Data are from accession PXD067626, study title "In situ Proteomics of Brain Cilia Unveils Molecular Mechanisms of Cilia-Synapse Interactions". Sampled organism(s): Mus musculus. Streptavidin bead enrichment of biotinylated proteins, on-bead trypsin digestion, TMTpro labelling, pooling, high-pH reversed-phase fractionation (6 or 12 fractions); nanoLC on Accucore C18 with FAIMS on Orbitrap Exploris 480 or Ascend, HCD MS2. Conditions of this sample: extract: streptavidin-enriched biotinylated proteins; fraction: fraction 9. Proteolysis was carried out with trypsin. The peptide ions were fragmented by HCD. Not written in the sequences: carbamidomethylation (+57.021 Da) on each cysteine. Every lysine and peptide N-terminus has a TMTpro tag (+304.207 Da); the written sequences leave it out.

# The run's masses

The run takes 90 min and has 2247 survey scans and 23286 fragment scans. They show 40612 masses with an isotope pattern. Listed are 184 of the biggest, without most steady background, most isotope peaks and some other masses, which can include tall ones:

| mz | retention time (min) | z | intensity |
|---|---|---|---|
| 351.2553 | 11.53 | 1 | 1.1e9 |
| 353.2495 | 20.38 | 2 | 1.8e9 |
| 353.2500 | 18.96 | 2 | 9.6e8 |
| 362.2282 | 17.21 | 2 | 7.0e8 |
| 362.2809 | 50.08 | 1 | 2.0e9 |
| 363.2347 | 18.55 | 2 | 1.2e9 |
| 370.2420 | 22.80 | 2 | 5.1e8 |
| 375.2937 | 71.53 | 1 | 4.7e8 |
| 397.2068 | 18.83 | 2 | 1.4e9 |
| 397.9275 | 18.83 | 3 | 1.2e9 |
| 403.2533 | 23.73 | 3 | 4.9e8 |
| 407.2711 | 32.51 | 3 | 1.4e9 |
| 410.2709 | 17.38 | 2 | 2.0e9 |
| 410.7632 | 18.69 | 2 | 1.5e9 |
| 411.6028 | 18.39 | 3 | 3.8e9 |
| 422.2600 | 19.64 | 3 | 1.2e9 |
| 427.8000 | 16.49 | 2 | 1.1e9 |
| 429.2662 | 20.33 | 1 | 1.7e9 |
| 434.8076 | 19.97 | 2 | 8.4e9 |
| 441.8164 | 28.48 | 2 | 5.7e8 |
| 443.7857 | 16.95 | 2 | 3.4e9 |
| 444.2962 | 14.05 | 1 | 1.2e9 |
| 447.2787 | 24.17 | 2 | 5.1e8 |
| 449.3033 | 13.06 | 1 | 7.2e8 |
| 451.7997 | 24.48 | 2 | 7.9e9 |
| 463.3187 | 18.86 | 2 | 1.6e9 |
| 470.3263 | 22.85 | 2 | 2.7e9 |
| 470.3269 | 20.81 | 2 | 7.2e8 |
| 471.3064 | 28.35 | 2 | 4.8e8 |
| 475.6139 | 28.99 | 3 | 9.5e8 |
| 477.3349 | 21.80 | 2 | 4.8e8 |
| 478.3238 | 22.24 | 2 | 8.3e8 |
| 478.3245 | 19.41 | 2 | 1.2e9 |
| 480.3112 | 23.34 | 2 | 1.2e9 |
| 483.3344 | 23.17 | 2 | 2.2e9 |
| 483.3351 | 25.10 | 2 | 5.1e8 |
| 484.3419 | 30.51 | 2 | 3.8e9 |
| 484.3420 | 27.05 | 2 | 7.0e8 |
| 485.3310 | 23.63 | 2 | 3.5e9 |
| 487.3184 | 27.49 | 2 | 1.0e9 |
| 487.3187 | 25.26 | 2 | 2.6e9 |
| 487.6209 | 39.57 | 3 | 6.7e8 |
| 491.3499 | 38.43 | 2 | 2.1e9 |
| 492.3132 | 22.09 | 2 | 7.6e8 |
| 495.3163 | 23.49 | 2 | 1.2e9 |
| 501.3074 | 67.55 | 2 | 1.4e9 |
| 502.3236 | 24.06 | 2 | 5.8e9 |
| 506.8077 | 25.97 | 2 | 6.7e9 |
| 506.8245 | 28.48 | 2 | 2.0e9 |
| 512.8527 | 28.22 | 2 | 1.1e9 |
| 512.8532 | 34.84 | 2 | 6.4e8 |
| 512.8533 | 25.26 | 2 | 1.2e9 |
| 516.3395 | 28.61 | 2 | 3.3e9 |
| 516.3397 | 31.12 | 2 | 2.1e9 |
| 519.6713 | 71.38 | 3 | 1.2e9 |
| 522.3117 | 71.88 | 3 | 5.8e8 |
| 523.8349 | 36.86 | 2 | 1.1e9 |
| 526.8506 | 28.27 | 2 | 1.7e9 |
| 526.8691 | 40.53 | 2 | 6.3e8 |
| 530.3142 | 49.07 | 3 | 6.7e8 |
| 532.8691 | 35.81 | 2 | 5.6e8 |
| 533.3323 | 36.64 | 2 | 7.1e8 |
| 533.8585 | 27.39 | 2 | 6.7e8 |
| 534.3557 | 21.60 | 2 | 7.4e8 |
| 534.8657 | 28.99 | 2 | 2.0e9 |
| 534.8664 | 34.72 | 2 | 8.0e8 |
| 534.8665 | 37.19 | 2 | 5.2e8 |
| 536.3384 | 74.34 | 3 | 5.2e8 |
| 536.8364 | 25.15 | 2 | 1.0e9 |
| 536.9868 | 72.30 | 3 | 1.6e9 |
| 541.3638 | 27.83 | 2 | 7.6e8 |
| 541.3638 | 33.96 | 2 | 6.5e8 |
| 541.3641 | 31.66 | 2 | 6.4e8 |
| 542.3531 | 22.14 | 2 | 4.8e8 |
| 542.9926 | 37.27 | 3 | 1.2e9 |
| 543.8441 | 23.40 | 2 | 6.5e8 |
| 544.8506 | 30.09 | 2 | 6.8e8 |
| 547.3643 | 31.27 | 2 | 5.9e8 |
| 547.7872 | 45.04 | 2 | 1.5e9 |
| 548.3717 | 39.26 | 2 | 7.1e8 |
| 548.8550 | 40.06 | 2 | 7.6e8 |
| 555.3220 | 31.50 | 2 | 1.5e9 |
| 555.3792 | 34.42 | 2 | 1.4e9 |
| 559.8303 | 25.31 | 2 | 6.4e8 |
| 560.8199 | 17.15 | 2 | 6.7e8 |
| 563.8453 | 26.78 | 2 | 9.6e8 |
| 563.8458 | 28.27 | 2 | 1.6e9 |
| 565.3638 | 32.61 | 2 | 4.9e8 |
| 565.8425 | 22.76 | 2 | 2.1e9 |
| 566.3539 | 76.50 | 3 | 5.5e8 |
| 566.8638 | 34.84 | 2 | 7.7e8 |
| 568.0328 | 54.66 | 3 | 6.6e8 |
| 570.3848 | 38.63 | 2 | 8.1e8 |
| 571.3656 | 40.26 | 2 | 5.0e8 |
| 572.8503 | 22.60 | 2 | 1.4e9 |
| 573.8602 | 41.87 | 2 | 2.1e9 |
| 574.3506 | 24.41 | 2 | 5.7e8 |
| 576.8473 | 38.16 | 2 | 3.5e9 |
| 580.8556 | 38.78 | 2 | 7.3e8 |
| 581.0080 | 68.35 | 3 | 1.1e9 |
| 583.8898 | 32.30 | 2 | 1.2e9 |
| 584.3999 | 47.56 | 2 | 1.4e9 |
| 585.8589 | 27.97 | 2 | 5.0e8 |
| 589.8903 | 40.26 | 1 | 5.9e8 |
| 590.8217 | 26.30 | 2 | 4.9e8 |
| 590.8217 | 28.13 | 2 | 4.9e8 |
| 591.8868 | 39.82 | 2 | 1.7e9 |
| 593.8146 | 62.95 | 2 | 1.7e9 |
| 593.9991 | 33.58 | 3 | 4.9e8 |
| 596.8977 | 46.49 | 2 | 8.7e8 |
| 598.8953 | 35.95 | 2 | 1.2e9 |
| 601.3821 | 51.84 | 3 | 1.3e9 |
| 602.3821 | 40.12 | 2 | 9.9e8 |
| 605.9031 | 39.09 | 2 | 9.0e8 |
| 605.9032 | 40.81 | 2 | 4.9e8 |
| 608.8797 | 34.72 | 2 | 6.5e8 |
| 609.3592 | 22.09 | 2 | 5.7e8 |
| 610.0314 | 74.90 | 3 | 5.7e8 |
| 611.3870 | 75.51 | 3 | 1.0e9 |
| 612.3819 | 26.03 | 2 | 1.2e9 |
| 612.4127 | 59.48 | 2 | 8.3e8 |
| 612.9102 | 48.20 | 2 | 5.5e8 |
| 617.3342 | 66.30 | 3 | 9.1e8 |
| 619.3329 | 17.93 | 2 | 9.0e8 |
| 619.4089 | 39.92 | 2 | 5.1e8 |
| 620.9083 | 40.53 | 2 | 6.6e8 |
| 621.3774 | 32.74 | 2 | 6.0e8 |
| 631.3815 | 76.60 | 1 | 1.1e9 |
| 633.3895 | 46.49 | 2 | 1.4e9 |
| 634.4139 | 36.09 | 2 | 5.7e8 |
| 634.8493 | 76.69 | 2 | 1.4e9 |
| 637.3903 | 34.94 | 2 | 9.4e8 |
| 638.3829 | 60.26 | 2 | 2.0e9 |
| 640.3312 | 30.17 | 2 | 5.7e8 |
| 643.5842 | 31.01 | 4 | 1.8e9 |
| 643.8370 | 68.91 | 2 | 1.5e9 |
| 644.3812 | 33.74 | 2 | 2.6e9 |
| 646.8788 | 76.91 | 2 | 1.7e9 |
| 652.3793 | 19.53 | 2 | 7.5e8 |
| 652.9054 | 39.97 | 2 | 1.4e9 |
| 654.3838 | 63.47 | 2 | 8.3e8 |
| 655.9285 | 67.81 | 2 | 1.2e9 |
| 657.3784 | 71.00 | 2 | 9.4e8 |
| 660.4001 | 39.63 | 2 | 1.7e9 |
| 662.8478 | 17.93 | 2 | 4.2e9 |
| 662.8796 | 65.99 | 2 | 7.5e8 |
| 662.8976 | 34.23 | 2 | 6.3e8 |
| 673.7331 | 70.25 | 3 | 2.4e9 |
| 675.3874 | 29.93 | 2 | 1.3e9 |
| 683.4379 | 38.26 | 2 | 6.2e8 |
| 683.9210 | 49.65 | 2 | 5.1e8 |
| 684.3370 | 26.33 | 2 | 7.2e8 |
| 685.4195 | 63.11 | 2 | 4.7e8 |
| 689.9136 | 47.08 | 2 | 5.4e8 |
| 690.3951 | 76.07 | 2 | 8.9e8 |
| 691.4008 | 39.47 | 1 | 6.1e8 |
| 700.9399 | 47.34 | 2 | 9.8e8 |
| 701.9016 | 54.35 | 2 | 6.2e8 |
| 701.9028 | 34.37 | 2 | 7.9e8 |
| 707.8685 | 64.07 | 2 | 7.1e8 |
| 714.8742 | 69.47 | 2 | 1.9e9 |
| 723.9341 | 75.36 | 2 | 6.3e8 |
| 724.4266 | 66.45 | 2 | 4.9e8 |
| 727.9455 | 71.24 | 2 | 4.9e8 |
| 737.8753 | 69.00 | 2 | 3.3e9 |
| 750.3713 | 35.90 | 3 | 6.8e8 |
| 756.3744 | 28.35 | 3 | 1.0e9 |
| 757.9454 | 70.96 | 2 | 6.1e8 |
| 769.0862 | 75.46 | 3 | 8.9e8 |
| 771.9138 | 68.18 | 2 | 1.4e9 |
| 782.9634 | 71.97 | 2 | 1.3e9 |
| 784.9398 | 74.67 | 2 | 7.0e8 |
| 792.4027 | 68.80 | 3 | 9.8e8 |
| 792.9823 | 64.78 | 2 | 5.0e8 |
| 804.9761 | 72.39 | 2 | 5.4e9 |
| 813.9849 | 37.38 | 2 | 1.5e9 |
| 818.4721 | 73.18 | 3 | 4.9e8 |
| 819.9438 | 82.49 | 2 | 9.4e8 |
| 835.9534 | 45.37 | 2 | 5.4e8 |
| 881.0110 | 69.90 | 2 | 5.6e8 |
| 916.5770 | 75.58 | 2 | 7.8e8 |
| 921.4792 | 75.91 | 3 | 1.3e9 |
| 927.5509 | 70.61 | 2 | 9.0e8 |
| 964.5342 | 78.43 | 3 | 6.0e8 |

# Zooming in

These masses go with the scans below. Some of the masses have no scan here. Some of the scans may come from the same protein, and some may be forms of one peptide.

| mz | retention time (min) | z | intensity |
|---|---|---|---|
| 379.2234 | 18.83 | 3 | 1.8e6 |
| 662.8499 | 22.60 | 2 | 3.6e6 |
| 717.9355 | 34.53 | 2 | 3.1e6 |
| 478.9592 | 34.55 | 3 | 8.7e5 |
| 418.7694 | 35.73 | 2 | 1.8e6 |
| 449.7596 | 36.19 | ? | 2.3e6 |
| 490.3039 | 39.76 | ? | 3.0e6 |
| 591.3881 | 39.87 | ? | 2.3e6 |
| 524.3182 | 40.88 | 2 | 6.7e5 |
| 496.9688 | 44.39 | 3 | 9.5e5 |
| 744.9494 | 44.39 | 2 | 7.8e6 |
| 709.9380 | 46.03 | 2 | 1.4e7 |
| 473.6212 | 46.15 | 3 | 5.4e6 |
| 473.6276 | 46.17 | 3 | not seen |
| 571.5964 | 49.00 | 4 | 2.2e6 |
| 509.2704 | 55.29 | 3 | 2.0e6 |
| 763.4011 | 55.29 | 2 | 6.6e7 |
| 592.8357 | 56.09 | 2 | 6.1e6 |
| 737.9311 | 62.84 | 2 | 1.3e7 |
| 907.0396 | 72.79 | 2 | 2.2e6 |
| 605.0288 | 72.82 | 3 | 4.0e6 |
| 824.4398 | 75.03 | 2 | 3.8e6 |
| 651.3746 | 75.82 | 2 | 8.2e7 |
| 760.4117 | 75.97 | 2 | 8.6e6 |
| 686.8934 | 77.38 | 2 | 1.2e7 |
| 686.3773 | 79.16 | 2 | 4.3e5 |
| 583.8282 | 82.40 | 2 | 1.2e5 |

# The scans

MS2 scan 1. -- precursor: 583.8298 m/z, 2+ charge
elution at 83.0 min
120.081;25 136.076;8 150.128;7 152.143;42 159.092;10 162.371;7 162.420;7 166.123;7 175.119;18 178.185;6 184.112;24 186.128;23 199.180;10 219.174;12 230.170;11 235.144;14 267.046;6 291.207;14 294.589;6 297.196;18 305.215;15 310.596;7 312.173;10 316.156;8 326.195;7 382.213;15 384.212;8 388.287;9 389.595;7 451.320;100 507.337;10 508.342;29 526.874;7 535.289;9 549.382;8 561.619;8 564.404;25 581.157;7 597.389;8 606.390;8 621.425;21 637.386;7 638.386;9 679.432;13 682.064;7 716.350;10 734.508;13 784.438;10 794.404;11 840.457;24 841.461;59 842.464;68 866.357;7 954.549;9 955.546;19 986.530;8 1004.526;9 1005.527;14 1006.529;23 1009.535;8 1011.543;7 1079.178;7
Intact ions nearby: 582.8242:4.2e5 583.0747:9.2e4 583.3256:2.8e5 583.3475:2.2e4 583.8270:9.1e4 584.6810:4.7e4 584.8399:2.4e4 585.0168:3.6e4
Matched peaks: none made
Sequence: no peptide assigned

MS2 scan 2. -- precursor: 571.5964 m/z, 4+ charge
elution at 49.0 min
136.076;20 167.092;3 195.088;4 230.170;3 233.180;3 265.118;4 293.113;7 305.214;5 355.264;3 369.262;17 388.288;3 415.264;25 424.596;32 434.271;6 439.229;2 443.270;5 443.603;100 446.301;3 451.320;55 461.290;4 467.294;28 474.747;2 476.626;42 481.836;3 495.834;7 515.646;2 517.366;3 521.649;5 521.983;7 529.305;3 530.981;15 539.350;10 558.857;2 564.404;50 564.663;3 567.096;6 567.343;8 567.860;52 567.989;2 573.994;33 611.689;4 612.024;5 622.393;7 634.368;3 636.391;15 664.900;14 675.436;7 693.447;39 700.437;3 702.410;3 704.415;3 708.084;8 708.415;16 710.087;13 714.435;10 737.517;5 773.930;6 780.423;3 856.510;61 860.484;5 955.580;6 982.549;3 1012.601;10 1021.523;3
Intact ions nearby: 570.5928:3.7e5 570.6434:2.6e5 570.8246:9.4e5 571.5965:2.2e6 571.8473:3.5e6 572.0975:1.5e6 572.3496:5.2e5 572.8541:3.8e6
Matched peaks: 451.32 = y_1, 564.40 = y_2, 693.45 = y_3, 856.51 = y_4, 955.58 = y_5, 1012.60 = y_6, 773.93 = y_12^2+, 737.52 = b_1, 369.26 = b_1^2+, 446.30 = b_3^2+, 495.83 = b_4^2+, 539.35 = b_5^2+, 567.86 = b_6^2+, 636.39 = b_7^2+, 424.60 = b_7^3+, 664.90 = b_8^2+, 443.60 = b_8^3+, 714.44 = b_9^2+, 476.63 = b_9^3+, 530.98 = b_10^3+, 860.48 = b_11^2+, 573.99 = b_11^3+, 611.69 = b_12^3+, 675.44 = y_3-H2O, 558.86 = b_6-H2O^2+, 567.10 = precursor-H2O^4+, 567.34 = precursor-NH3^4+, 167.09 = internal-GH-CO, 195.09 = internal-GH, 265.12 = internal-YE-CO, 293.11 = internal-YE, 136.08 = immonium Y, 305.21 = intact tag, 612.02 = b_12^3+ iso1
Sequence: KPGVSGHGVYELK
Estimated confidence: 99%
Alternatives: -

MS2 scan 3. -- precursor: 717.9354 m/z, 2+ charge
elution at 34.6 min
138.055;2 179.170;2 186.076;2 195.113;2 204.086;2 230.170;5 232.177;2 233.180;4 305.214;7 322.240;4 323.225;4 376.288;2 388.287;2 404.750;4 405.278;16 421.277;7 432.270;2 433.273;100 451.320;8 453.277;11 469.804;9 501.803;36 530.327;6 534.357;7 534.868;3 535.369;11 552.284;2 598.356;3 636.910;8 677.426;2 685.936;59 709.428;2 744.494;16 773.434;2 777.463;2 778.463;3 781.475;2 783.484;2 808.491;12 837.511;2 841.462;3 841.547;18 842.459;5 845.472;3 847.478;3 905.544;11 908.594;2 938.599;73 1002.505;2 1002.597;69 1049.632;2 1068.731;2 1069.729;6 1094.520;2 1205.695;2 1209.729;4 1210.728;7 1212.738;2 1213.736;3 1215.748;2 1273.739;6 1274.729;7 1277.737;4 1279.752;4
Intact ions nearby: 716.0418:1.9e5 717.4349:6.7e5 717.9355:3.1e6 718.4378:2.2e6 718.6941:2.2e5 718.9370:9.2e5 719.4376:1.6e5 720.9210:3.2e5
Matched peaks: 451.32 = y_1, 598.36 = y_2, 808.49 = y_4, 404.75 = y_4^2+, 905.54 = y_5, 453.28 = y_5^2+, 1002.60 = y_6, 501.80 = y_6^2+, 433.27 = b_1, 530.33 = b_2, 837.51 = b_5, 534.36 = y_2-CH4SO, 744.49 = y_4-CH4SO, 841.55 = y_5-CH4SO, 421.28 = y_5-CH4SO^2+, 938.60 = y_6-CH4SO, 469.80 = y_6-CH4SO^2+, 405.28 = a_1, 685.94 = precursor-CH4SO^2+, 709.43 = precursor-NH3^2+, 195.11 = internal-PP, 552.28 = internal-PPPLM(ox), 305.21 = intact tag
Sequence: QPPPLM(ox)K
Estimated confidence: 90%
Alternatives: -

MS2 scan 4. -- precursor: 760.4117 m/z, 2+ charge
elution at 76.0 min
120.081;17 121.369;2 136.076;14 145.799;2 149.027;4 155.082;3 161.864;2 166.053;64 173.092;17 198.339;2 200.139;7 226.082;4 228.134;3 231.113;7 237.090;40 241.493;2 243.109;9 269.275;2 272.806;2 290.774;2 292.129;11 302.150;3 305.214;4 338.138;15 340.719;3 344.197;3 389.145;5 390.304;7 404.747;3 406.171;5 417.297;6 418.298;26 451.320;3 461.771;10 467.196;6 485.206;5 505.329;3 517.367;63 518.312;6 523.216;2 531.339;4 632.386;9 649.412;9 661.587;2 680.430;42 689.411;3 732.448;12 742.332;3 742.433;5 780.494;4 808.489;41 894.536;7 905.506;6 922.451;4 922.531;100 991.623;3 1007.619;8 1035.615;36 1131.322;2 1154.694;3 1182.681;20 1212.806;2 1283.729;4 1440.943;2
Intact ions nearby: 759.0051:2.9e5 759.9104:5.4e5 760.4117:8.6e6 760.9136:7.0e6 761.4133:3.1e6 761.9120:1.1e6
Matched peaks: 166.05 = y_1, 237.09 = y_2, 338.14 = y_3, 485.21 = y_4, 418.30 = b_1, 517.37 = b_2, 680.43 = b_3, 808.49 = b_4, 922.53 = b_5, 1035.62 = b_6, 1182.68 = b_7, 1283.73 = b_8, 173.09 = y_2-CH4SO, 467.20 = y_4-H2O, 905.51 = b_5-NH3, 390.30 = a_1, 780.49 = a_4, 894.54 = a_5, 1007.62 = a_6, 1154.69 = a_7, 200.14 = internal-NI-CO, 228.13 = internal-NI, 243.11 = internal-QN, 292.13 = internal-YQ, 406.17 = internal-YQN, 120.08 = immonium F, 136.08 = immonium Y, 305.21 = intact tag
Sequence: LVYQNIFTAM(ox)
Estimated confidence: 99%
Alternatives: -

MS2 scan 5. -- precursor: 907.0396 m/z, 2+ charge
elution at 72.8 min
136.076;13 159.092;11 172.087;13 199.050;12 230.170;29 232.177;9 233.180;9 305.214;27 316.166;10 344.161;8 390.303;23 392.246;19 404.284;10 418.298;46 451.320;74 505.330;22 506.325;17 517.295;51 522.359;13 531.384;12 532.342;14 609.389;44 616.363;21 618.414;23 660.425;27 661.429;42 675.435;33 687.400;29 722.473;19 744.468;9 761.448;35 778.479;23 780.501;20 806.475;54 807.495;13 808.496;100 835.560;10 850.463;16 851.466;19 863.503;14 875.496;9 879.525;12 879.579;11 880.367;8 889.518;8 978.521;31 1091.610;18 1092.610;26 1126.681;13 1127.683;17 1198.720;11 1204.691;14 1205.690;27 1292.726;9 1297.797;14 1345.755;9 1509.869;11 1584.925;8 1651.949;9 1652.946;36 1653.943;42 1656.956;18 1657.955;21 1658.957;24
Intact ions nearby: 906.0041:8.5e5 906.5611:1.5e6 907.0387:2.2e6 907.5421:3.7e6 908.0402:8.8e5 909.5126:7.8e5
Matched peaks: 451.32 = y_1, 522.36 = y_2, 609.39 = y_3, 722.47 = y_4, 835.56 = y_5, 1126.68 = y_7, 517.30 = b_2, 616.36 = b_3, 687.40 = b_4, 850.46 = b_5, 978.52 = b_6, 1091.61 = b_7, 1204.69 = b_8, 505.33 = y_2-NH3, 136.08 = immonium Y, 305.21 = intact tag, 1127.68 = y_7 iso1
Sequence: PDVAYQLISAK
Estimated confidence: 99%
Alternatives: -

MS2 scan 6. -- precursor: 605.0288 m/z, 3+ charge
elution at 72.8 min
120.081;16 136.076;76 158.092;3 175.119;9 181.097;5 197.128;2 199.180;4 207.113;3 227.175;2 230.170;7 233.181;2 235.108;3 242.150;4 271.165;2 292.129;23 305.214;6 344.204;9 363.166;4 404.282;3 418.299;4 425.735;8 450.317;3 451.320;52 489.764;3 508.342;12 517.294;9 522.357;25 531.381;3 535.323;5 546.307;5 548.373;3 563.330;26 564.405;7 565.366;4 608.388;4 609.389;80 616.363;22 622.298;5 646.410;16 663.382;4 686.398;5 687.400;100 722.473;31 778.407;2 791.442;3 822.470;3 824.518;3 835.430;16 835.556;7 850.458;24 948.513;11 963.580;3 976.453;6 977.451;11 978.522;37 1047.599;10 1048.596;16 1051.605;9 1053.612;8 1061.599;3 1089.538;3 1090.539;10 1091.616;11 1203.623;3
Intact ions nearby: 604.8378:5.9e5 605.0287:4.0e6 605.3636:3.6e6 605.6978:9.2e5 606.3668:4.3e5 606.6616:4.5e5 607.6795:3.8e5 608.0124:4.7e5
The same neutral mass as scan 5, at another charge and at about the same time. Shared peaks include scan 5's b_5, b_6, b_7, y_1, y_2, y_3, y_4 and y_5.
Matched peaks: 451.32 = y_1, 522.36 = y_2, 609.39 = y_3, 722.47 = y_4, 835.56 = y_5, 517.29 = b_2, 616.36 = b_3, 687.40 = b_4, 850.46 = b_5, 978.52 = b_6, 1091.62 = b_7, 822.47 = a_5, 199.18 = internal-LI-CO, 207.11 = internal-AY-CO, 227.18 = internal-LI, 235.11 = internal-AY, 242.15 = internal-QL, 292.13 = internal-YQ, 363.17 = internal-AYQ, 136.08 = immonium Y, 305.21 = intact tag
Sequence: PDVAYQLISAK
Estimated confidence: 99%
Alternatives: -

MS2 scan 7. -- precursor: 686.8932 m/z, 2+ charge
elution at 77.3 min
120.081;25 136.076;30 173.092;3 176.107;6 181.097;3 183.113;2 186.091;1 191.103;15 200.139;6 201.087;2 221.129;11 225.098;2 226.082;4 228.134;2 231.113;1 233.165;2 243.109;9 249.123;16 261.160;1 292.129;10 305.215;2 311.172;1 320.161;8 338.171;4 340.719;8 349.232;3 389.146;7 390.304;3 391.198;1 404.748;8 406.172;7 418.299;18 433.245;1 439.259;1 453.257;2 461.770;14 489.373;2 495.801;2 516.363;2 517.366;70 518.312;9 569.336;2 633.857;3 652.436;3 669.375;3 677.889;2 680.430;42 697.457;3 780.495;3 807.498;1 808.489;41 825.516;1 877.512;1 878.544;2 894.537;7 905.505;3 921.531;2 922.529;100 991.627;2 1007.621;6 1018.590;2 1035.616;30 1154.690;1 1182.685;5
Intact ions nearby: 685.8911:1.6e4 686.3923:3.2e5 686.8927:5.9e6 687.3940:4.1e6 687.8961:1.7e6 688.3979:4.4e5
Compared with scan 4, this peptide measures about 147.04 Da lighter. Shared peaks include that scan's b_1, b_2, b_3, b_4, b_5, b_6 and b_7. Moved by the same mass: that scan's y_3 to 191.10 (y_2 here), y_4 to 338.17 (y_3 here).
Matched peaks: 191.10 = y_2, 338.17 = y_3, 418.30 = b_1, 517.37 = b_2, 680.43 = b_3, 808.49 = b_4, 922.53 = b_5, 1035.62 = b_6, 1182.69 = b_7, 173.09 = y_2-H2O, 320.16 = y_3-H2O, 433.25 = y_4-H2O, 905.51 = b_5-NH3, 1018.59 = b_6-NH3, 390.30 = a_1, 489.37 = a_2, 652.44 = a_3, 780.50 = a_4, 894.54 = a_5, 1007.62 = a_6, 1154.69 = a_7, 677.89 = precursor-H2O^2+, 200.14 = internal-NI-CO, 221.13 = internal-FT-CO, 228.13 = internal-NI, 231.11 = internal-FT-H2O, 233.17 = internal-IF-CO, 243.11 = internal-QN, 249.12 = internal-FT, 261.16 = internal-IF, 292.13 = internal-YQ, 391.20 = internal-VYQ, 406.17 = internal-YQN, 120.08 = immonium F, 136.08 = immonium Y, 305.22 = intact tag
Sequence: LVYQNIFTA
Estimated confidence: 99%
Alternatives: -

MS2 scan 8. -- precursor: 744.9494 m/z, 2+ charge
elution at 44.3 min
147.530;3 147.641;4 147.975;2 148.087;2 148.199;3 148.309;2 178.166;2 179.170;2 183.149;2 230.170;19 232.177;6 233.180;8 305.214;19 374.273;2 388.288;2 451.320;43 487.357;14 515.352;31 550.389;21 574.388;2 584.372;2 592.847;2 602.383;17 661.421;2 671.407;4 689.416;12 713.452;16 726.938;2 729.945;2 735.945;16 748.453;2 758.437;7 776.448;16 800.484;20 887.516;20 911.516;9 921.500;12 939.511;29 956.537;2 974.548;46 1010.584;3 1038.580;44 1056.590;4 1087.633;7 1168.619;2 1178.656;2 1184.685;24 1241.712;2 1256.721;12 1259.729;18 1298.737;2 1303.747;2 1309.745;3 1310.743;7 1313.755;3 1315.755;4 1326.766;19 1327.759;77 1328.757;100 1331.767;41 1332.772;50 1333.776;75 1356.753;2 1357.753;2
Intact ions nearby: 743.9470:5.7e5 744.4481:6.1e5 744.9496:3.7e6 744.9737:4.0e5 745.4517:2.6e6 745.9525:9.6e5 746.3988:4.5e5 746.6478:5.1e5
Matched peaks: 451.32 = y_1, 550.39 = y_2, 713.45 = y_3, 800.48 = y_4, 887.52 = y_5, 974.55 = y_6, 1087.63 = y_7, 515.35 = b_2, 602.38 = b_3, 689.42 = b_4, 776.45 = b_5, 939.51 = b_6, 1038.58 = b_7, 956.54 = y_6-H2O, 584.37 = b_3-H2O, 671.41 = b_4-H2O, 758.44 = b_5-H2O, 921.50 = b_6-H2O, 374.27 = a_1, 487.36 = a_2, 574.39 = a_3, 661.42 = a_4, 748.45 = a_5, 911.52 = a_6, 1010.58 = a_7, 735.95 = precursor-H2O^2+, 305.21 = intact tag
Sequence: PISSSYVK
Estimated confidence: 99%
Alternatives: -

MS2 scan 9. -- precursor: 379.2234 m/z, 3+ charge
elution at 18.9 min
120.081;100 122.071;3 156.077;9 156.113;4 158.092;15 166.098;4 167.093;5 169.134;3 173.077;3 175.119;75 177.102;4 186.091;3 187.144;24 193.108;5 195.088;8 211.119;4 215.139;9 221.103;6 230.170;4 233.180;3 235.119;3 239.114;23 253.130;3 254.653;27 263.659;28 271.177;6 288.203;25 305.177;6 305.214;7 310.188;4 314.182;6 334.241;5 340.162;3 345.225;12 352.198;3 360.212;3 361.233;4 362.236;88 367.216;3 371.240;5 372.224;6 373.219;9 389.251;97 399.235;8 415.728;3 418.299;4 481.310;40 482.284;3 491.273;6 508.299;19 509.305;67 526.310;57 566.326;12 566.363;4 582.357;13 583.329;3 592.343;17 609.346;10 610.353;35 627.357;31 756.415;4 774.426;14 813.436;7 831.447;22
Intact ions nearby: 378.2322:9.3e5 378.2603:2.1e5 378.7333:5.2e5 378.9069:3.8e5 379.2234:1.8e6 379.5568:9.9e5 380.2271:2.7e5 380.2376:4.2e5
Matched peaks: 175.12 = y_1, 288.20 = y_2, 389.25 = y_3, 526.31 = y_4, 263.66 = y_4^2+, 627.36 = y_5, 314.18 = y_5^2+, 774.43 = y_6, 362.24 = b_1, 509.31 = b_2, 610.35 = b_3, 158.09 = y_1-NH3, 271.18 = y_2-NH3, 371.24 = y_3-H2O, 372.22 = y_3-NH3, 508.30 = y_4-H2O, 254.65 = y_4-H2O^2+, 609.35 = y_5-H2O, 305.18 = y_5-H2O^2+, 756.42 = y_6-H2O, 592.34 = b_3-H2O, 415.73 = b_5-H2O^2+, 334.24 = a_1, 481.31 = a_2, 582.36 = a_3, 373.22 = precursor-H2O^3+, 187.14 = internal-TL-CO, 211.12 = internal-TH-CO, 215.14 = internal-TL, 221.10 = internal-TH-H2O, 239.11 = internal-TH, 340.16 = internal-THT, 352.20 = internal-HTL, 120.08 = immonium F, 305.21 = intact tag
Sequence: GFTHTLR
Estimated confidence: 99%
Alternatives: -

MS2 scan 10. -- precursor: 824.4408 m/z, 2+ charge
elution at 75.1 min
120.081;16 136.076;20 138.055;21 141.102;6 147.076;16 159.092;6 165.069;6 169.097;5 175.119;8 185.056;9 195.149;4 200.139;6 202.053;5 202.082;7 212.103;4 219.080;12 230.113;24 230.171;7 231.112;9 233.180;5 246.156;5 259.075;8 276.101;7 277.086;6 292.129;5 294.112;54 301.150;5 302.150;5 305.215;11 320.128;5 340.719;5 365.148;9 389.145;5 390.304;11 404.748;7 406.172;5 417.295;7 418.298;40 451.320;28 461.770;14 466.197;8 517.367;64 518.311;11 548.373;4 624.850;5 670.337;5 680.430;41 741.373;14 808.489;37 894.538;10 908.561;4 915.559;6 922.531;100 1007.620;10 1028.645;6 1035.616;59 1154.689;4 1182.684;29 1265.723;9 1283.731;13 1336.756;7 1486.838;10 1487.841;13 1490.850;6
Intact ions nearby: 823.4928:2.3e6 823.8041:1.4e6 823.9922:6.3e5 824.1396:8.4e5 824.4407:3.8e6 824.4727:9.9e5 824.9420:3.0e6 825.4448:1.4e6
Relative to scan 4, the neutral mass is about 128.06 Da heavier. Shared peaks include that scan's b_1, b_2, b_3, b_4, b_5, b_6, b_7 and b_8. Shifted by that mass: that scan's y_1 to 294.11 (y_2 here), y_2 to 365.15 (y_3 here), y_3 to 466.20 (y_4 here).
Matched peaks: 147.08 = y_1, 294.11 = y_2, 365.15 = y_3, 466.20 = y_4, 418.30 = b_1, 517.37 = b_2, 680.43 = b_3, 808.49 = b_4, 922.53 = b_5, 1035.62 = b_6, 1182.68 = b_7, 1283.73 = b_8, 230.11 = y_2-CH4SO, 276.10 = y_2-H2O, 277.09 = y_2-NH3, 301.15 = y_3-CH4SO, 1265.72 = b_8-H2O, 1336.76 = b_9-H2O, 390.30 = a_1, 894.54 = a_5, 1007.62 = a_6, 1154.69 = a_7, 219.08 = internal-AM(ox), 292.13 = internal-YQ, 320.13 = internal-TAM(ox), 406.17 = internal-YQN, 120.08 = immonium F, 136.08 = immonium Y, 305.22 = intact tag
Sequence: LVYQNIFTAM(ox)Q
Estimated confidence: 99%
Alternatives: -

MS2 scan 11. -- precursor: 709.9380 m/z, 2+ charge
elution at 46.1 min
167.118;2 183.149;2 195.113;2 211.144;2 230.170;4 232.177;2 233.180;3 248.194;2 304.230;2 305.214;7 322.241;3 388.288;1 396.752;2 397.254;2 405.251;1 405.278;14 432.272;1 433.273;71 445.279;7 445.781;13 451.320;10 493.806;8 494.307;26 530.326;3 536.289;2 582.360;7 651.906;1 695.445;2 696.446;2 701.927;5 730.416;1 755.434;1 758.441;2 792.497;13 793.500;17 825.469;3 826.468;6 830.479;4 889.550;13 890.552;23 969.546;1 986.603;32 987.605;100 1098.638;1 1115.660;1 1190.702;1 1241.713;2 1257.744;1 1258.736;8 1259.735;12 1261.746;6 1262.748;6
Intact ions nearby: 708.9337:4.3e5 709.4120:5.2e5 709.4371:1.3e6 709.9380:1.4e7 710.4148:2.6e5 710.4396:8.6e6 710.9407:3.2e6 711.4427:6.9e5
Relative to scan 3, the neutral mass is about 15.99 Da lighter. Recurring here: scan 3's b_1, b_2 and y_1. Moved by the same mass, divided by the ion's charge: scan 3's y_2 to 582.36, y_4 to 792.50, y_4^2+ to 396.75, y_5 to 889.55, y_5^2+ to 445.28.
Matched peaks: 451.32 = y_1, 582.36 = y_2, 695.45 = y_3, 792.50 = y_4, 396.75 = y_4^2+, 889.55 = y_5, 445.28 = y_5^2+, 986.60 = y_6, 493.81 = y_6^2+, 433.27 = b_1, 530.33 = b_2, 405.28 = a_1, 405.25 = internal-PPPL, 536.29 = internal-PPPLM, 305.21 = intact tag
Sequence: QPPPLMK
Estimated confidence: 99%
Alternatives: -

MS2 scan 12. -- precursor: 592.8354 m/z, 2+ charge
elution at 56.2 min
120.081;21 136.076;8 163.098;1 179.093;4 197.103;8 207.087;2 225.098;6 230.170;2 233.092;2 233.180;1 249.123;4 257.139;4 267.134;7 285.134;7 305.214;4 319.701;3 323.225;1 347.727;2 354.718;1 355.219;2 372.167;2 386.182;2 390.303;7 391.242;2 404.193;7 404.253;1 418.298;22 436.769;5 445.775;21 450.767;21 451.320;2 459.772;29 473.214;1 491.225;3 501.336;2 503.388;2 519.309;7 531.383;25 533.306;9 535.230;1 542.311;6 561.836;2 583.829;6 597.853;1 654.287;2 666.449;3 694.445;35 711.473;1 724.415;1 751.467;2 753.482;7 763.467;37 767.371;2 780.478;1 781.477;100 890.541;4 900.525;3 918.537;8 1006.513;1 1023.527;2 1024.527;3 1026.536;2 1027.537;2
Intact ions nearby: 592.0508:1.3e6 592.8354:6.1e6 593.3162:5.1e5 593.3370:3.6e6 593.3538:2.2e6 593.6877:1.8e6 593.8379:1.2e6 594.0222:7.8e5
Matched peaks: 267.13 = y_2, 404.19 = y_3, 491.23 = y_4, 654.29 = y_5, 767.37 = y_6, 418.30 = b_1, 531.38 = b_2, 694.45 = b_3, 781.48 = b_4, 918.54 = b_5, 459.77 = b_5^2+, 533.31 = b_6^2+, 249.12 = y_2-H2O, 386.18 = y_3-H2O, 473.21 = y_4-H2O, 763.47 = b_4-H2O, 900.53 = b_5-H2O, 450.77 = b_5-H2O^2+, 390.30 = a_1, 503.39 = a_2, 666.45 = a_3, 753.48 = a_4, 890.54 = a_5, 583.83 = precursor-H2O^2+, 197.10 = internal-SH-CO, 207.09 = internal-SH-H2O, 225.10 = internal-SH, 257.14 = internal-HF-CO, 285.13 = internal-HF, 372.17 = internal-SHF, 535.23 = internal-YSHF, 120.08 = immonium F, 136.08 = immonium Y, 305.21 = intact tag
Sequence: IIYSHFT
Estimated confidence: 99%
Alternatives: -

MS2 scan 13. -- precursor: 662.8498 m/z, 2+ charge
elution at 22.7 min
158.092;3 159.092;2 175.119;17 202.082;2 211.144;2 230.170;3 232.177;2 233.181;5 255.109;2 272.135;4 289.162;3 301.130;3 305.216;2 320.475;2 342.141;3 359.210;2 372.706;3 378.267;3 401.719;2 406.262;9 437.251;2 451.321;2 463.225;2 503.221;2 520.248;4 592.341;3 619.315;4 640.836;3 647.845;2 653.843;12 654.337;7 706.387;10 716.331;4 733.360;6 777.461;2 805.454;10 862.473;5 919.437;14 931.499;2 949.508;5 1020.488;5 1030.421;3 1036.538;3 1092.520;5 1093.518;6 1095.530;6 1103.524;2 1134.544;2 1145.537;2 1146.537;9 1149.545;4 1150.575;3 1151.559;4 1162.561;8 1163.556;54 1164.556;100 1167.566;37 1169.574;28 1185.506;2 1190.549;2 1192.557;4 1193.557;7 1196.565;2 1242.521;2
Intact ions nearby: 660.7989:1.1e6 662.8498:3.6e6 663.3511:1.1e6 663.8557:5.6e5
Matched peaks: 175.12 = y_1, 289.16 = y_2, 463.23 = y_4, 520.25 = y_5, 619.32 = y_6, 733.36 = y_7, 919.44 = y_8, 406.26 = b_1, 592.34 = b_2, 706.39 = b_3, 805.45 = b_4, 862.47 = b_5, 949.51 = b_6, 1036.54 = b_7, 1150.58 = b_8, 158.09 = y_1-NH3, 272.14 = y_2-NH3, 503.22 = y_5-NH3, 716.33 = y_7-NH3, 931.50 = b_6-H2O, 378.27 = a_1, 777.46 = a_4, 653.84 = precursor-H2O^2+, 654.34 = precursor-NH3^2+, 159.09 = immonium W, 305.22 = intact tag
Sequence: TWNVGSSNR
Estimated confidence: 99%
Alternatives: -

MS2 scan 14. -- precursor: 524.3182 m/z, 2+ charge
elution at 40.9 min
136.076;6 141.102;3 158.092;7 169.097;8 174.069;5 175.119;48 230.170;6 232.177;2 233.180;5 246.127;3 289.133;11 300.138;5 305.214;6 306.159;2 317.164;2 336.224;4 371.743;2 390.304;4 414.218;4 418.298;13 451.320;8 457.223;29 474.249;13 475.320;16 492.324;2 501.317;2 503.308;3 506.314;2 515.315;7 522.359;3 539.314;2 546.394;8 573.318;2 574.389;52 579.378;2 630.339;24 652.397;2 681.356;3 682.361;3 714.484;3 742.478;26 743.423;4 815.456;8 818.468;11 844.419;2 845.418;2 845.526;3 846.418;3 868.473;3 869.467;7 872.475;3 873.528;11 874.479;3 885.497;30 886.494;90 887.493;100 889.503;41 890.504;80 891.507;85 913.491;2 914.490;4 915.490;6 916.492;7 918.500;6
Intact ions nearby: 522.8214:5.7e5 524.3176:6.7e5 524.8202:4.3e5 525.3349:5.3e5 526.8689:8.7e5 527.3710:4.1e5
Matched peaks: 175.12 = y_1, 306.16 = y_2, 474.25 = y_4, 573.32 = y_5, 630.34 = y_6, 418.30 = b_1, 475.32 = b_2, 574.39 = b_3, 742.48 = b_5, 158.09 = y_1-NH3, 289.13 = y_2-NH3, 457.22 = y_4-NH3, 390.30 = a_1, 546.39 = a_3, 714.48 = a_5, 515.32 = precursor-H2O^2+, 300.14 = internal-PAM, 305.21 = intact tag
Sequence: LGVPAMR
Estimated confidence: 98%
Alternatives: -

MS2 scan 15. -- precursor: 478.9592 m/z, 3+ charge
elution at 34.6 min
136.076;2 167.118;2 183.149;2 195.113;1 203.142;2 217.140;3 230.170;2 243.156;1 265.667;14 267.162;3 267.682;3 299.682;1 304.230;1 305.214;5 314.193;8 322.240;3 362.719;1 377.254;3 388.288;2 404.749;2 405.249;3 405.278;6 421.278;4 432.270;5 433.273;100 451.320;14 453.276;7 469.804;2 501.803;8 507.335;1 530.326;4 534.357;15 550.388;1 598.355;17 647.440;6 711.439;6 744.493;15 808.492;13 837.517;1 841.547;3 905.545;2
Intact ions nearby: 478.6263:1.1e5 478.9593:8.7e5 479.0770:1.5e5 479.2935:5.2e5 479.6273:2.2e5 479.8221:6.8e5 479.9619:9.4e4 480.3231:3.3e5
Same neutral mass as scan 3, at another charge and at about the same time. Recurring here: scan 3's b_5, y_1, y_2, y_4, y_4^2+, y_5, y_5^2+ and y_6^2+.
Matched peaks: 451.32 = y_1, 598.36 = y_2, 299.68 = y_2^2+, 711.44 = y_3, 808.49 = y_4, 404.75 = y_4^2+, 905.55 = y_5, 453.28 = y_5^2+, 501.80 = y_6^2+, 433.27 = b_1, 530.33 = b_2, 837.52 = b_5, 534.36 = y_2-CH4SO, 267.68 = y_2-CH4SO^2+, 647.44 = y_3-CH4SO, 744.49 = y_4-CH4SO, 841.55 = y_5-CH4SO, 421.28 = y_5-CH4SO^2+, 469.80 = y_6-CH4SO^2+, 405.28 = a_1, 167.12 = internal-PP-CO, 195.11 = internal-PP, 405.25 = internal-PPPL, 305.21 = intact tag
Sequence: QPPPLM(ox)K
Estimated confidence: 99%
Alternatives: -

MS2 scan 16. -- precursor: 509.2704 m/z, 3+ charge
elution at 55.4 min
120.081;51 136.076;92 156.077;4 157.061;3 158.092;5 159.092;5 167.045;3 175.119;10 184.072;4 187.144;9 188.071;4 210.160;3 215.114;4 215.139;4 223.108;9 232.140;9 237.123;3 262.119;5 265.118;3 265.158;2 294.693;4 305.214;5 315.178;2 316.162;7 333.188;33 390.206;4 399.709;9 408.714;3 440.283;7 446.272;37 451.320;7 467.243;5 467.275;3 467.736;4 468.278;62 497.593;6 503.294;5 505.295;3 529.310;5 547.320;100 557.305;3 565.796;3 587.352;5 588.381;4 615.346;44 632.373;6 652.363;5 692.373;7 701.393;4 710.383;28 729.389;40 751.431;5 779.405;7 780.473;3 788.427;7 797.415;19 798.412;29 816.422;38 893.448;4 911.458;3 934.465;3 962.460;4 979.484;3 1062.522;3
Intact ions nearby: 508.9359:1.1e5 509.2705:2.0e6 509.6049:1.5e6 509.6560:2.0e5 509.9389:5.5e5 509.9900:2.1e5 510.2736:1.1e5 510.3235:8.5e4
Matched peaks: 175.12 = y_1, 232.14 = y_2, 333.19 = y_3, 446.27 = y_4, 547.32 = y_5, 710.38 = y_6, 797.42 = y_7, 911.46 = y_8, 468.28 = b_1, 615.35 = b_2, 729.39 = b_3, 816.42 = b_4, 979.48 = b_5, 158.09 = y_1-NH3, 215.11 = y_2-NH3, 315.18 = y_3-H2O, 316.16 = y_3-NH3, 529.31 = y_5-H2O, 265.16 = y_5-H2O^2+, 692.37 = y_6-H2O, 779.41 = y_7-H2O, 390.21 = y_7-H2O^2+, 893.45 = y_8-H2O, 798.41 = b_4-H2O, 962.46 = b_5-NH3, 1062.52 = b_6-H2O, 440.28 = a_1, 587.35 = a_2, 701.39 = a_3, 788.43 = a_4, 187.14 = internal-TL-CO, 215.14 = internal-TL, 237.12 = internal-YT-CO, 262.12 = internal-FN, 265.12 = internal-YT, 120.08 = immonium F, 136.08 = immonium Y, 305.21 = intact tag
Sequence: YFNSYTLTGR
Estimated confidence: 99%
Alternatives: -

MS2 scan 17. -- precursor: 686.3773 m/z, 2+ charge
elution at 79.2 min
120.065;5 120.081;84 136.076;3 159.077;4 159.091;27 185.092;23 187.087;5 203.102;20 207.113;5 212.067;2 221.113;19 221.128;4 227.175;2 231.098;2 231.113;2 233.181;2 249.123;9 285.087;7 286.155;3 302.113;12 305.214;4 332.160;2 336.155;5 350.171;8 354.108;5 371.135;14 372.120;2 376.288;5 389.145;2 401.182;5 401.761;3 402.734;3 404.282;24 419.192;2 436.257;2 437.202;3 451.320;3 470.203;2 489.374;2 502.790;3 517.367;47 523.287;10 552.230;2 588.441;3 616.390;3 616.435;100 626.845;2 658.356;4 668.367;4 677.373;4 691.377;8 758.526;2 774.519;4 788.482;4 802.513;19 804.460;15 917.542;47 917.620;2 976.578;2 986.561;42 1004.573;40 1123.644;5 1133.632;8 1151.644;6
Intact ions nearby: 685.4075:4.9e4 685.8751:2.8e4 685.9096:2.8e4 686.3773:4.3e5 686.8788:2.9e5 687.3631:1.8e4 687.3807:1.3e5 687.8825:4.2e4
Matched peaks: 120.07 = y_1, 221.11 = y_2, 404.28 = b_1, 517.37 = b_2, 616.44 = b_3, 802.51 = b_4, 917.54 = b_5, 1004.57 = b_6, 1151.64 = b_7, 203.10 = y_2-H2O, 350.17 = y_3-H2O, 437.20 = y_4-H2O, 552.23 = y_5-H2O, 986.56 = b_6-H2O, 1133.63 = b_7-H2O, 376.29 = a_1, 489.37 = a_2, 588.44 = a_3, 774.52 = a_4, 976.58 = a_6, 1123.64 = a_7, 677.37 = precursor-H2O^2+, 221.13 = internal-FT-CO, 231.11 = internal-FT-H2O, 249.12 = internal-FT, 286.16 = internal-VW, 302.11 = internal-WD, 336.16 = internal-SFT, 371.14 = internal-WDS-H2O, 389.15 = internal-WDS, 401.18 = internal-VWD, 120.08 = immonium F, 159.09 = immonium W, 305.21 = intact tag
Sequence: VIVWDSFTT
Estimated confidence: 99%
Alternatives: -

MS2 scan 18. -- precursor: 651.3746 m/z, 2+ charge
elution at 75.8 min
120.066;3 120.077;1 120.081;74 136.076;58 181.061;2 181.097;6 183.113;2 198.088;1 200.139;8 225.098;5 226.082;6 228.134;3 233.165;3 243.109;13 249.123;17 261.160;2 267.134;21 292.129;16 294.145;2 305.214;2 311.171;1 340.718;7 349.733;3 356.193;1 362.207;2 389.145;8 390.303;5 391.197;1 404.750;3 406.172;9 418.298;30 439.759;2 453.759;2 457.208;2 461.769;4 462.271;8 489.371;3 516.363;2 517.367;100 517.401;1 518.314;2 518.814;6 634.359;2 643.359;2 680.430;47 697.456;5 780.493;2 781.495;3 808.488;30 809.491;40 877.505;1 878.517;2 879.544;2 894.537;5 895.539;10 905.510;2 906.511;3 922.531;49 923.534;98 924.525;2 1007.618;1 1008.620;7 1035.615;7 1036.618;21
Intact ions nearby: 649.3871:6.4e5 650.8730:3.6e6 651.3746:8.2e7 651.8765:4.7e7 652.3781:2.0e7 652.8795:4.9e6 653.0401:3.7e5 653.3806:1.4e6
Against scan 7, the neutral mass is about 71.04 Da lighter. Shared peaks include scan 7's b_1, b_2, b_3, b_4, b_5 and b_6. Moved by the same mass: that scan's y_2 to 120.07 (y_1 here), y_3 to 267.13 (y_2 here).
Matched peaks: 120.07 = y_1, 267.13 = y_2, 418.30 = b_1, 517.37 = b_2, 680.43 = b_3, 808.49 = b_4, 922.53 = b_5, 1035.62 = b_6, 249.12 = y_2-H2O, 362.21 = y_3-H2O, 905.51 = b_5-NH3, 390.30 = a_1, 489.37 = a_2, 780.49 = a_4, 894.54 = a_5, 1007.62 = a_6, 200.14 = internal-NI-CO, 228.13 = internal-NI, 233.17 = internal-IF-CO, 243.11 = internal-QN, 261.16 = internal-IF, 292.13 = internal-YQ, 356.19 = internal-QNI, 391.20 = internal-VYQ, 406.17 = internal-YQN, 120.08 = immonium F, 136.08 = immonium Y, 305.21 = intact tag
Sequence: LVYQNIFT
Estimated confidence: 99%
Alternatives: -

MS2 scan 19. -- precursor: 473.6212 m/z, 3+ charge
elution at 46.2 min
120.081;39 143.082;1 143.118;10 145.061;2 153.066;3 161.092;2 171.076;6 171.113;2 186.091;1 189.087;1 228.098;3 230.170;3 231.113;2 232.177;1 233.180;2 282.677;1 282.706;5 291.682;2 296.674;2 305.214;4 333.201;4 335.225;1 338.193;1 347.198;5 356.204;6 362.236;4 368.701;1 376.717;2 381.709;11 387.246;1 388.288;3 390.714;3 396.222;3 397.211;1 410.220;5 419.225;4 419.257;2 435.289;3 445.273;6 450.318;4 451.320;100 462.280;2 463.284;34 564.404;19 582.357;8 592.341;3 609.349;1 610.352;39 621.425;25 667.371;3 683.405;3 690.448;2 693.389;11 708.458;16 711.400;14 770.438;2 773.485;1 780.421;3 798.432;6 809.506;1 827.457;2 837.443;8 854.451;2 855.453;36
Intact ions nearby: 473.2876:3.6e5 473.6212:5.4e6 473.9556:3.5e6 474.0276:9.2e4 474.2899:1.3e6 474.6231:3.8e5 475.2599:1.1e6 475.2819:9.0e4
Matched peaks: 451.32 = y_1, 564.40 = y_2, 282.71 = y_2^2+, 621.43 = y_3, 708.46 = y_4, 809.51 = y_5, 362.24 = b_1, 463.28 = b_2, 610.35 = b_3, 711.40 = b_4, 798.43 = b_5, 855.45 = b_6, 690.45 = y_4-H2O, 445.27 = b_2-H2O, 592.34 = b_3-H2O, 693.39 = b_4-H2O, 780.42 = b_5-H2O, 837.44 = b_6-H2O, 435.29 = a_2, 582.36 = a_3, 683.41 = a_4, 770.44 = a_5, 827.46 = a_6, 143.12 = internal-GL-CO, 145.06 = internal-SG, 161.09 = internal-TS-CO, 171.08 = internal-TS-H2O, 171.11 = internal-GL, 189.09 = internal-TS, 120.08 = immonium F, 305.21 = intact tag
Sequence: GTFTSGLK
Estimated confidence: 99%
Alternatives: -

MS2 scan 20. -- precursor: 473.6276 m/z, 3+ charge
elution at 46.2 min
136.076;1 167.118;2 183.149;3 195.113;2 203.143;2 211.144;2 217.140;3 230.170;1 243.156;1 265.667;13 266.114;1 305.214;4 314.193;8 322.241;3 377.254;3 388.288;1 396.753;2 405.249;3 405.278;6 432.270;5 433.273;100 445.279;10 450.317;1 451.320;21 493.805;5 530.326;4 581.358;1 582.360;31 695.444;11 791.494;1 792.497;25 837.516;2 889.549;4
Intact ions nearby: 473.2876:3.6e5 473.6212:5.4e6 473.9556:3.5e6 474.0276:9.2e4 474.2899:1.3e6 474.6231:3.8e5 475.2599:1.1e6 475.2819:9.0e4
Same neutral mass as scan 11, in a different charge state and at about the same time. Recurring here: scan 11's y_1, y_2, y_3, y_4, y_4^2+, y_5, y_5^2+ and y_6^2+.
Matched peaks: 451.32 = y_1, 582.36 = y_2, 695.44 = y_3, 792.50 = y_4, 396.75 = y_4^2+, 889.55 = y_5, 445.28 = y_5^2+, 493.81 = y_6^2+, 433.27 = b_1, 530.33 = b_2, 837.52 = b_5, 405.28 = a_1, 167.12 = internal-PP-CO, 183.15 = internal-PL-CO, 195.11 = internal-PP, 211.14 = internal-PL, 405.25 = internal-PPPL, 305.21 = intact tag
Sequence: QPPPLMK
Estimated confidence: 99%
Alternatives: -

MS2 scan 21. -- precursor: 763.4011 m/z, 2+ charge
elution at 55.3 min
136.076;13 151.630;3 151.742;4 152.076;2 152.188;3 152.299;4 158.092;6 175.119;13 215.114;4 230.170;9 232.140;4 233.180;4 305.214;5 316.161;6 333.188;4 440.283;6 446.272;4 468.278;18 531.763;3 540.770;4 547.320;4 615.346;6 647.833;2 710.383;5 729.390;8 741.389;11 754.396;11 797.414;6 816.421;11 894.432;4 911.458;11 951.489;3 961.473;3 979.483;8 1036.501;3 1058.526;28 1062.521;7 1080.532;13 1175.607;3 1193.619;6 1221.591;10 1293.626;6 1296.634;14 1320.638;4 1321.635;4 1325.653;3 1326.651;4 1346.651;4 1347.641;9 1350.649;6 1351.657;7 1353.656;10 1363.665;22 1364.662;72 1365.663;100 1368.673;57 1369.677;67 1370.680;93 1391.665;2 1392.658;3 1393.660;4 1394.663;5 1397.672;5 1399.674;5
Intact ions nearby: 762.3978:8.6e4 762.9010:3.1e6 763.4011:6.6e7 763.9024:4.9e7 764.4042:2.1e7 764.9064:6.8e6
Same neutral mass as scan 16, at another charge and at about the same time. The peaks in common include that scan's y_1, y_2, y_3, y_4, y_5, y_6, y_7 and y_8.
Matched peaks: 175.12 = y_1, 232.14 = y_2, 333.19 = y_3, 446.27 = y_4, 547.32 = y_5, 710.38 = y_6, 797.41 = y_7, 911.46 = y_8, 1058.53 = y_9, 468.28 = b_1, 615.35 = b_2, 729.39 = b_3, 816.42 = b_4, 979.48 = b_5, 1080.53 = b_6, 1193.62 = b_7, 158.09 = y_1-NH3, 215.11 = y_2-NH3, 316.16 = y_3-NH3, 894.43 = y_8-NH3, 961.47 = b_5-H2O, 1062.52 = b_6-H2O, 1175.61 = b_7-H2O, 440.28 = a_1, 951.49 = a_5, 754.40 = precursor-H2O^2+, 136.08 = immonium Y, 305.21 = intact tag
Sequence: YFNSYTLTGR
Estimated confidence: 99%
Alternatives: -

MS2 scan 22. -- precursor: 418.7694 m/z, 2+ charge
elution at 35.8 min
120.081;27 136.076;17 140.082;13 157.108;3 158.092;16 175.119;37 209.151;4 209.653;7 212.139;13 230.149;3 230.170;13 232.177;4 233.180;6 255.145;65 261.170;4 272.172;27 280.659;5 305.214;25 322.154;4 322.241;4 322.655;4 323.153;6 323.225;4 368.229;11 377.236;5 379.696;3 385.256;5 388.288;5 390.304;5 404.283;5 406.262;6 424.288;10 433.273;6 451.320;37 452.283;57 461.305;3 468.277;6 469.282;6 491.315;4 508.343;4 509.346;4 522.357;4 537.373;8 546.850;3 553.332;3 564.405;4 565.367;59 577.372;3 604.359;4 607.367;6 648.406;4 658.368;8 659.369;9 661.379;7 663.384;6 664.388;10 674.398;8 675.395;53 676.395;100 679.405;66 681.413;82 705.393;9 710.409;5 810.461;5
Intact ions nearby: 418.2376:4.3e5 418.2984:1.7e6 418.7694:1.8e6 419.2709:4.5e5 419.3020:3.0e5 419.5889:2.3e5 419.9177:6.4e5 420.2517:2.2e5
Matched peaks: none made
Sequence: no reliable match

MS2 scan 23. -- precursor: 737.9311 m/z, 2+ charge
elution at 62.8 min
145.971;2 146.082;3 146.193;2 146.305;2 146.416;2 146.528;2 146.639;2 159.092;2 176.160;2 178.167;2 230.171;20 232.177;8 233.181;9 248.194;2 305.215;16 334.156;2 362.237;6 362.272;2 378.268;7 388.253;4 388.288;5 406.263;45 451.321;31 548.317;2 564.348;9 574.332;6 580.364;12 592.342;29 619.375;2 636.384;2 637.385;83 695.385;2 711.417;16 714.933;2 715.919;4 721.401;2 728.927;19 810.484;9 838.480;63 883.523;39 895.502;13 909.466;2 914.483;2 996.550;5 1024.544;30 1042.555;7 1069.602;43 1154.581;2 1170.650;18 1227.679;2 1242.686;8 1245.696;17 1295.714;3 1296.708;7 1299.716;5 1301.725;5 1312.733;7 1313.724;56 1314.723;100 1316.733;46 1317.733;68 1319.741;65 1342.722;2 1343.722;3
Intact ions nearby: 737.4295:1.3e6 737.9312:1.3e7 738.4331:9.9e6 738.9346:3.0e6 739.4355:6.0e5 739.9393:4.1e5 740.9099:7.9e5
Matched peaks: 451.32 = y_1, 580.36 = y_2, 637.39 = y_3, 883.52 = y_5, 1069.60 = y_6, 406.26 = b_1, 592.34 = b_2, 838.48 = b_4, 895.50 = b_5, 1024.54 = b_6, 619.38 = y_3-H2O, 574.33 = b_2-H2O, 721.40 = b_3-H2O, 378.27 = a_1, 564.35 = a_2, 711.42 = a_3, 810.48 = a_4, 996.55 = a_6, 728.93 = precursor-H2O^2+, 334.16 = internal-WF, 159.09 = immonium W, 305.22 = intact tag
Sequence: TWFVGEK
Estimated confidence: 90%
Alternatives: -

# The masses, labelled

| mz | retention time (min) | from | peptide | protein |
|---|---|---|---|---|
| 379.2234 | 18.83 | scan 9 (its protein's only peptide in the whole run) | GFTHTLR | Wdr91 (rests on one peptide) |
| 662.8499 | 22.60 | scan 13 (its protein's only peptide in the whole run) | TWNVGSSNR | Pik3r1 (rests on one peptide) |
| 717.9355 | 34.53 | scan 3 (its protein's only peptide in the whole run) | QPPPLM(ox)K | Trp53i11 (rests on one peptide) |
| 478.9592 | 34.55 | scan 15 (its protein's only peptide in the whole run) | QPPPLM(ox)K | Trp53i11 (rests on one peptide) |
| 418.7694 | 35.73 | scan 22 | not assigned | - |
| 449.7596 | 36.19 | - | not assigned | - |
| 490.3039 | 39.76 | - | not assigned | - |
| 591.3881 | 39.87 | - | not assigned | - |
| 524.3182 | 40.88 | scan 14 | LGVPAMR | Map4 (or a close relative) |
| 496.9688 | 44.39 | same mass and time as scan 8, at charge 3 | PISSSYVK | Pfkl |
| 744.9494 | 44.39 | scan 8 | PISSSYVK | Pfkl |
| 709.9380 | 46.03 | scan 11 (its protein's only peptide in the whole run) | QPPPLMK | Trp53i11 (rests on one peptide) |
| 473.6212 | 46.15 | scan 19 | GTFTSGLK | Sucla2 |
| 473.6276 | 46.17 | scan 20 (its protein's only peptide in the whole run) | QPPPLMK | Trp53i11 (rests on one peptide) |
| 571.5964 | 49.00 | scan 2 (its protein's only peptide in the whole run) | KPGVSGHGVYELK | Ubr1 (rests on one peptide) |
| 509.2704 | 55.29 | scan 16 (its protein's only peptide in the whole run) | YFNSYTLTGR | Atp5mk (rests on one peptide) |
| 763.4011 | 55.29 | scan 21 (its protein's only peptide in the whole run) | YFNSYTLTGR | Atp5mk (rests on one peptide) |
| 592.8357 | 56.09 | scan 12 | IIYSHFT | Gnaq (or a close relative) |
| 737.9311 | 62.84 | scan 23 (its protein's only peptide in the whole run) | TWFVGEK | Gstm4 (rests on one peptide) |
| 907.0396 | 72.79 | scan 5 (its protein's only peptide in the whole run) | PDVAYQLISAK | Snap47 (rests on one peptide) |
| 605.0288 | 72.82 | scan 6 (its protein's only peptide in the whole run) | PDVAYQLISAK | Snap47 (rests on one peptide) |
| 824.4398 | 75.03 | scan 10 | LVYQNIFTAM(ox)Q | Gnaq (or a close relative) |
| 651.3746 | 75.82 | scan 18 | LVYQNIFT | Gnaq (or a close relative) |
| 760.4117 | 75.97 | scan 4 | LVYQNIFTAM(ox) | Gnaq (or a close relative) |
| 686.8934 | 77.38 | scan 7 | LVYQNIFTA | Gnaq (or a close relative) |
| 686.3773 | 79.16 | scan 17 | VIVWDSFTT | Gnb5 |
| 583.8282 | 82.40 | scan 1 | not assigned | - |

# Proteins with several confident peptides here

- Scans 4, 7, 10, 12 and 18: 5 peptides of Guanine nucleotide-binding protein G(q) subunit alpha (Gnaq, P21279). These scans cover residues 78-88 and 323-329 of its 359 residues. Each could also come from a close relative.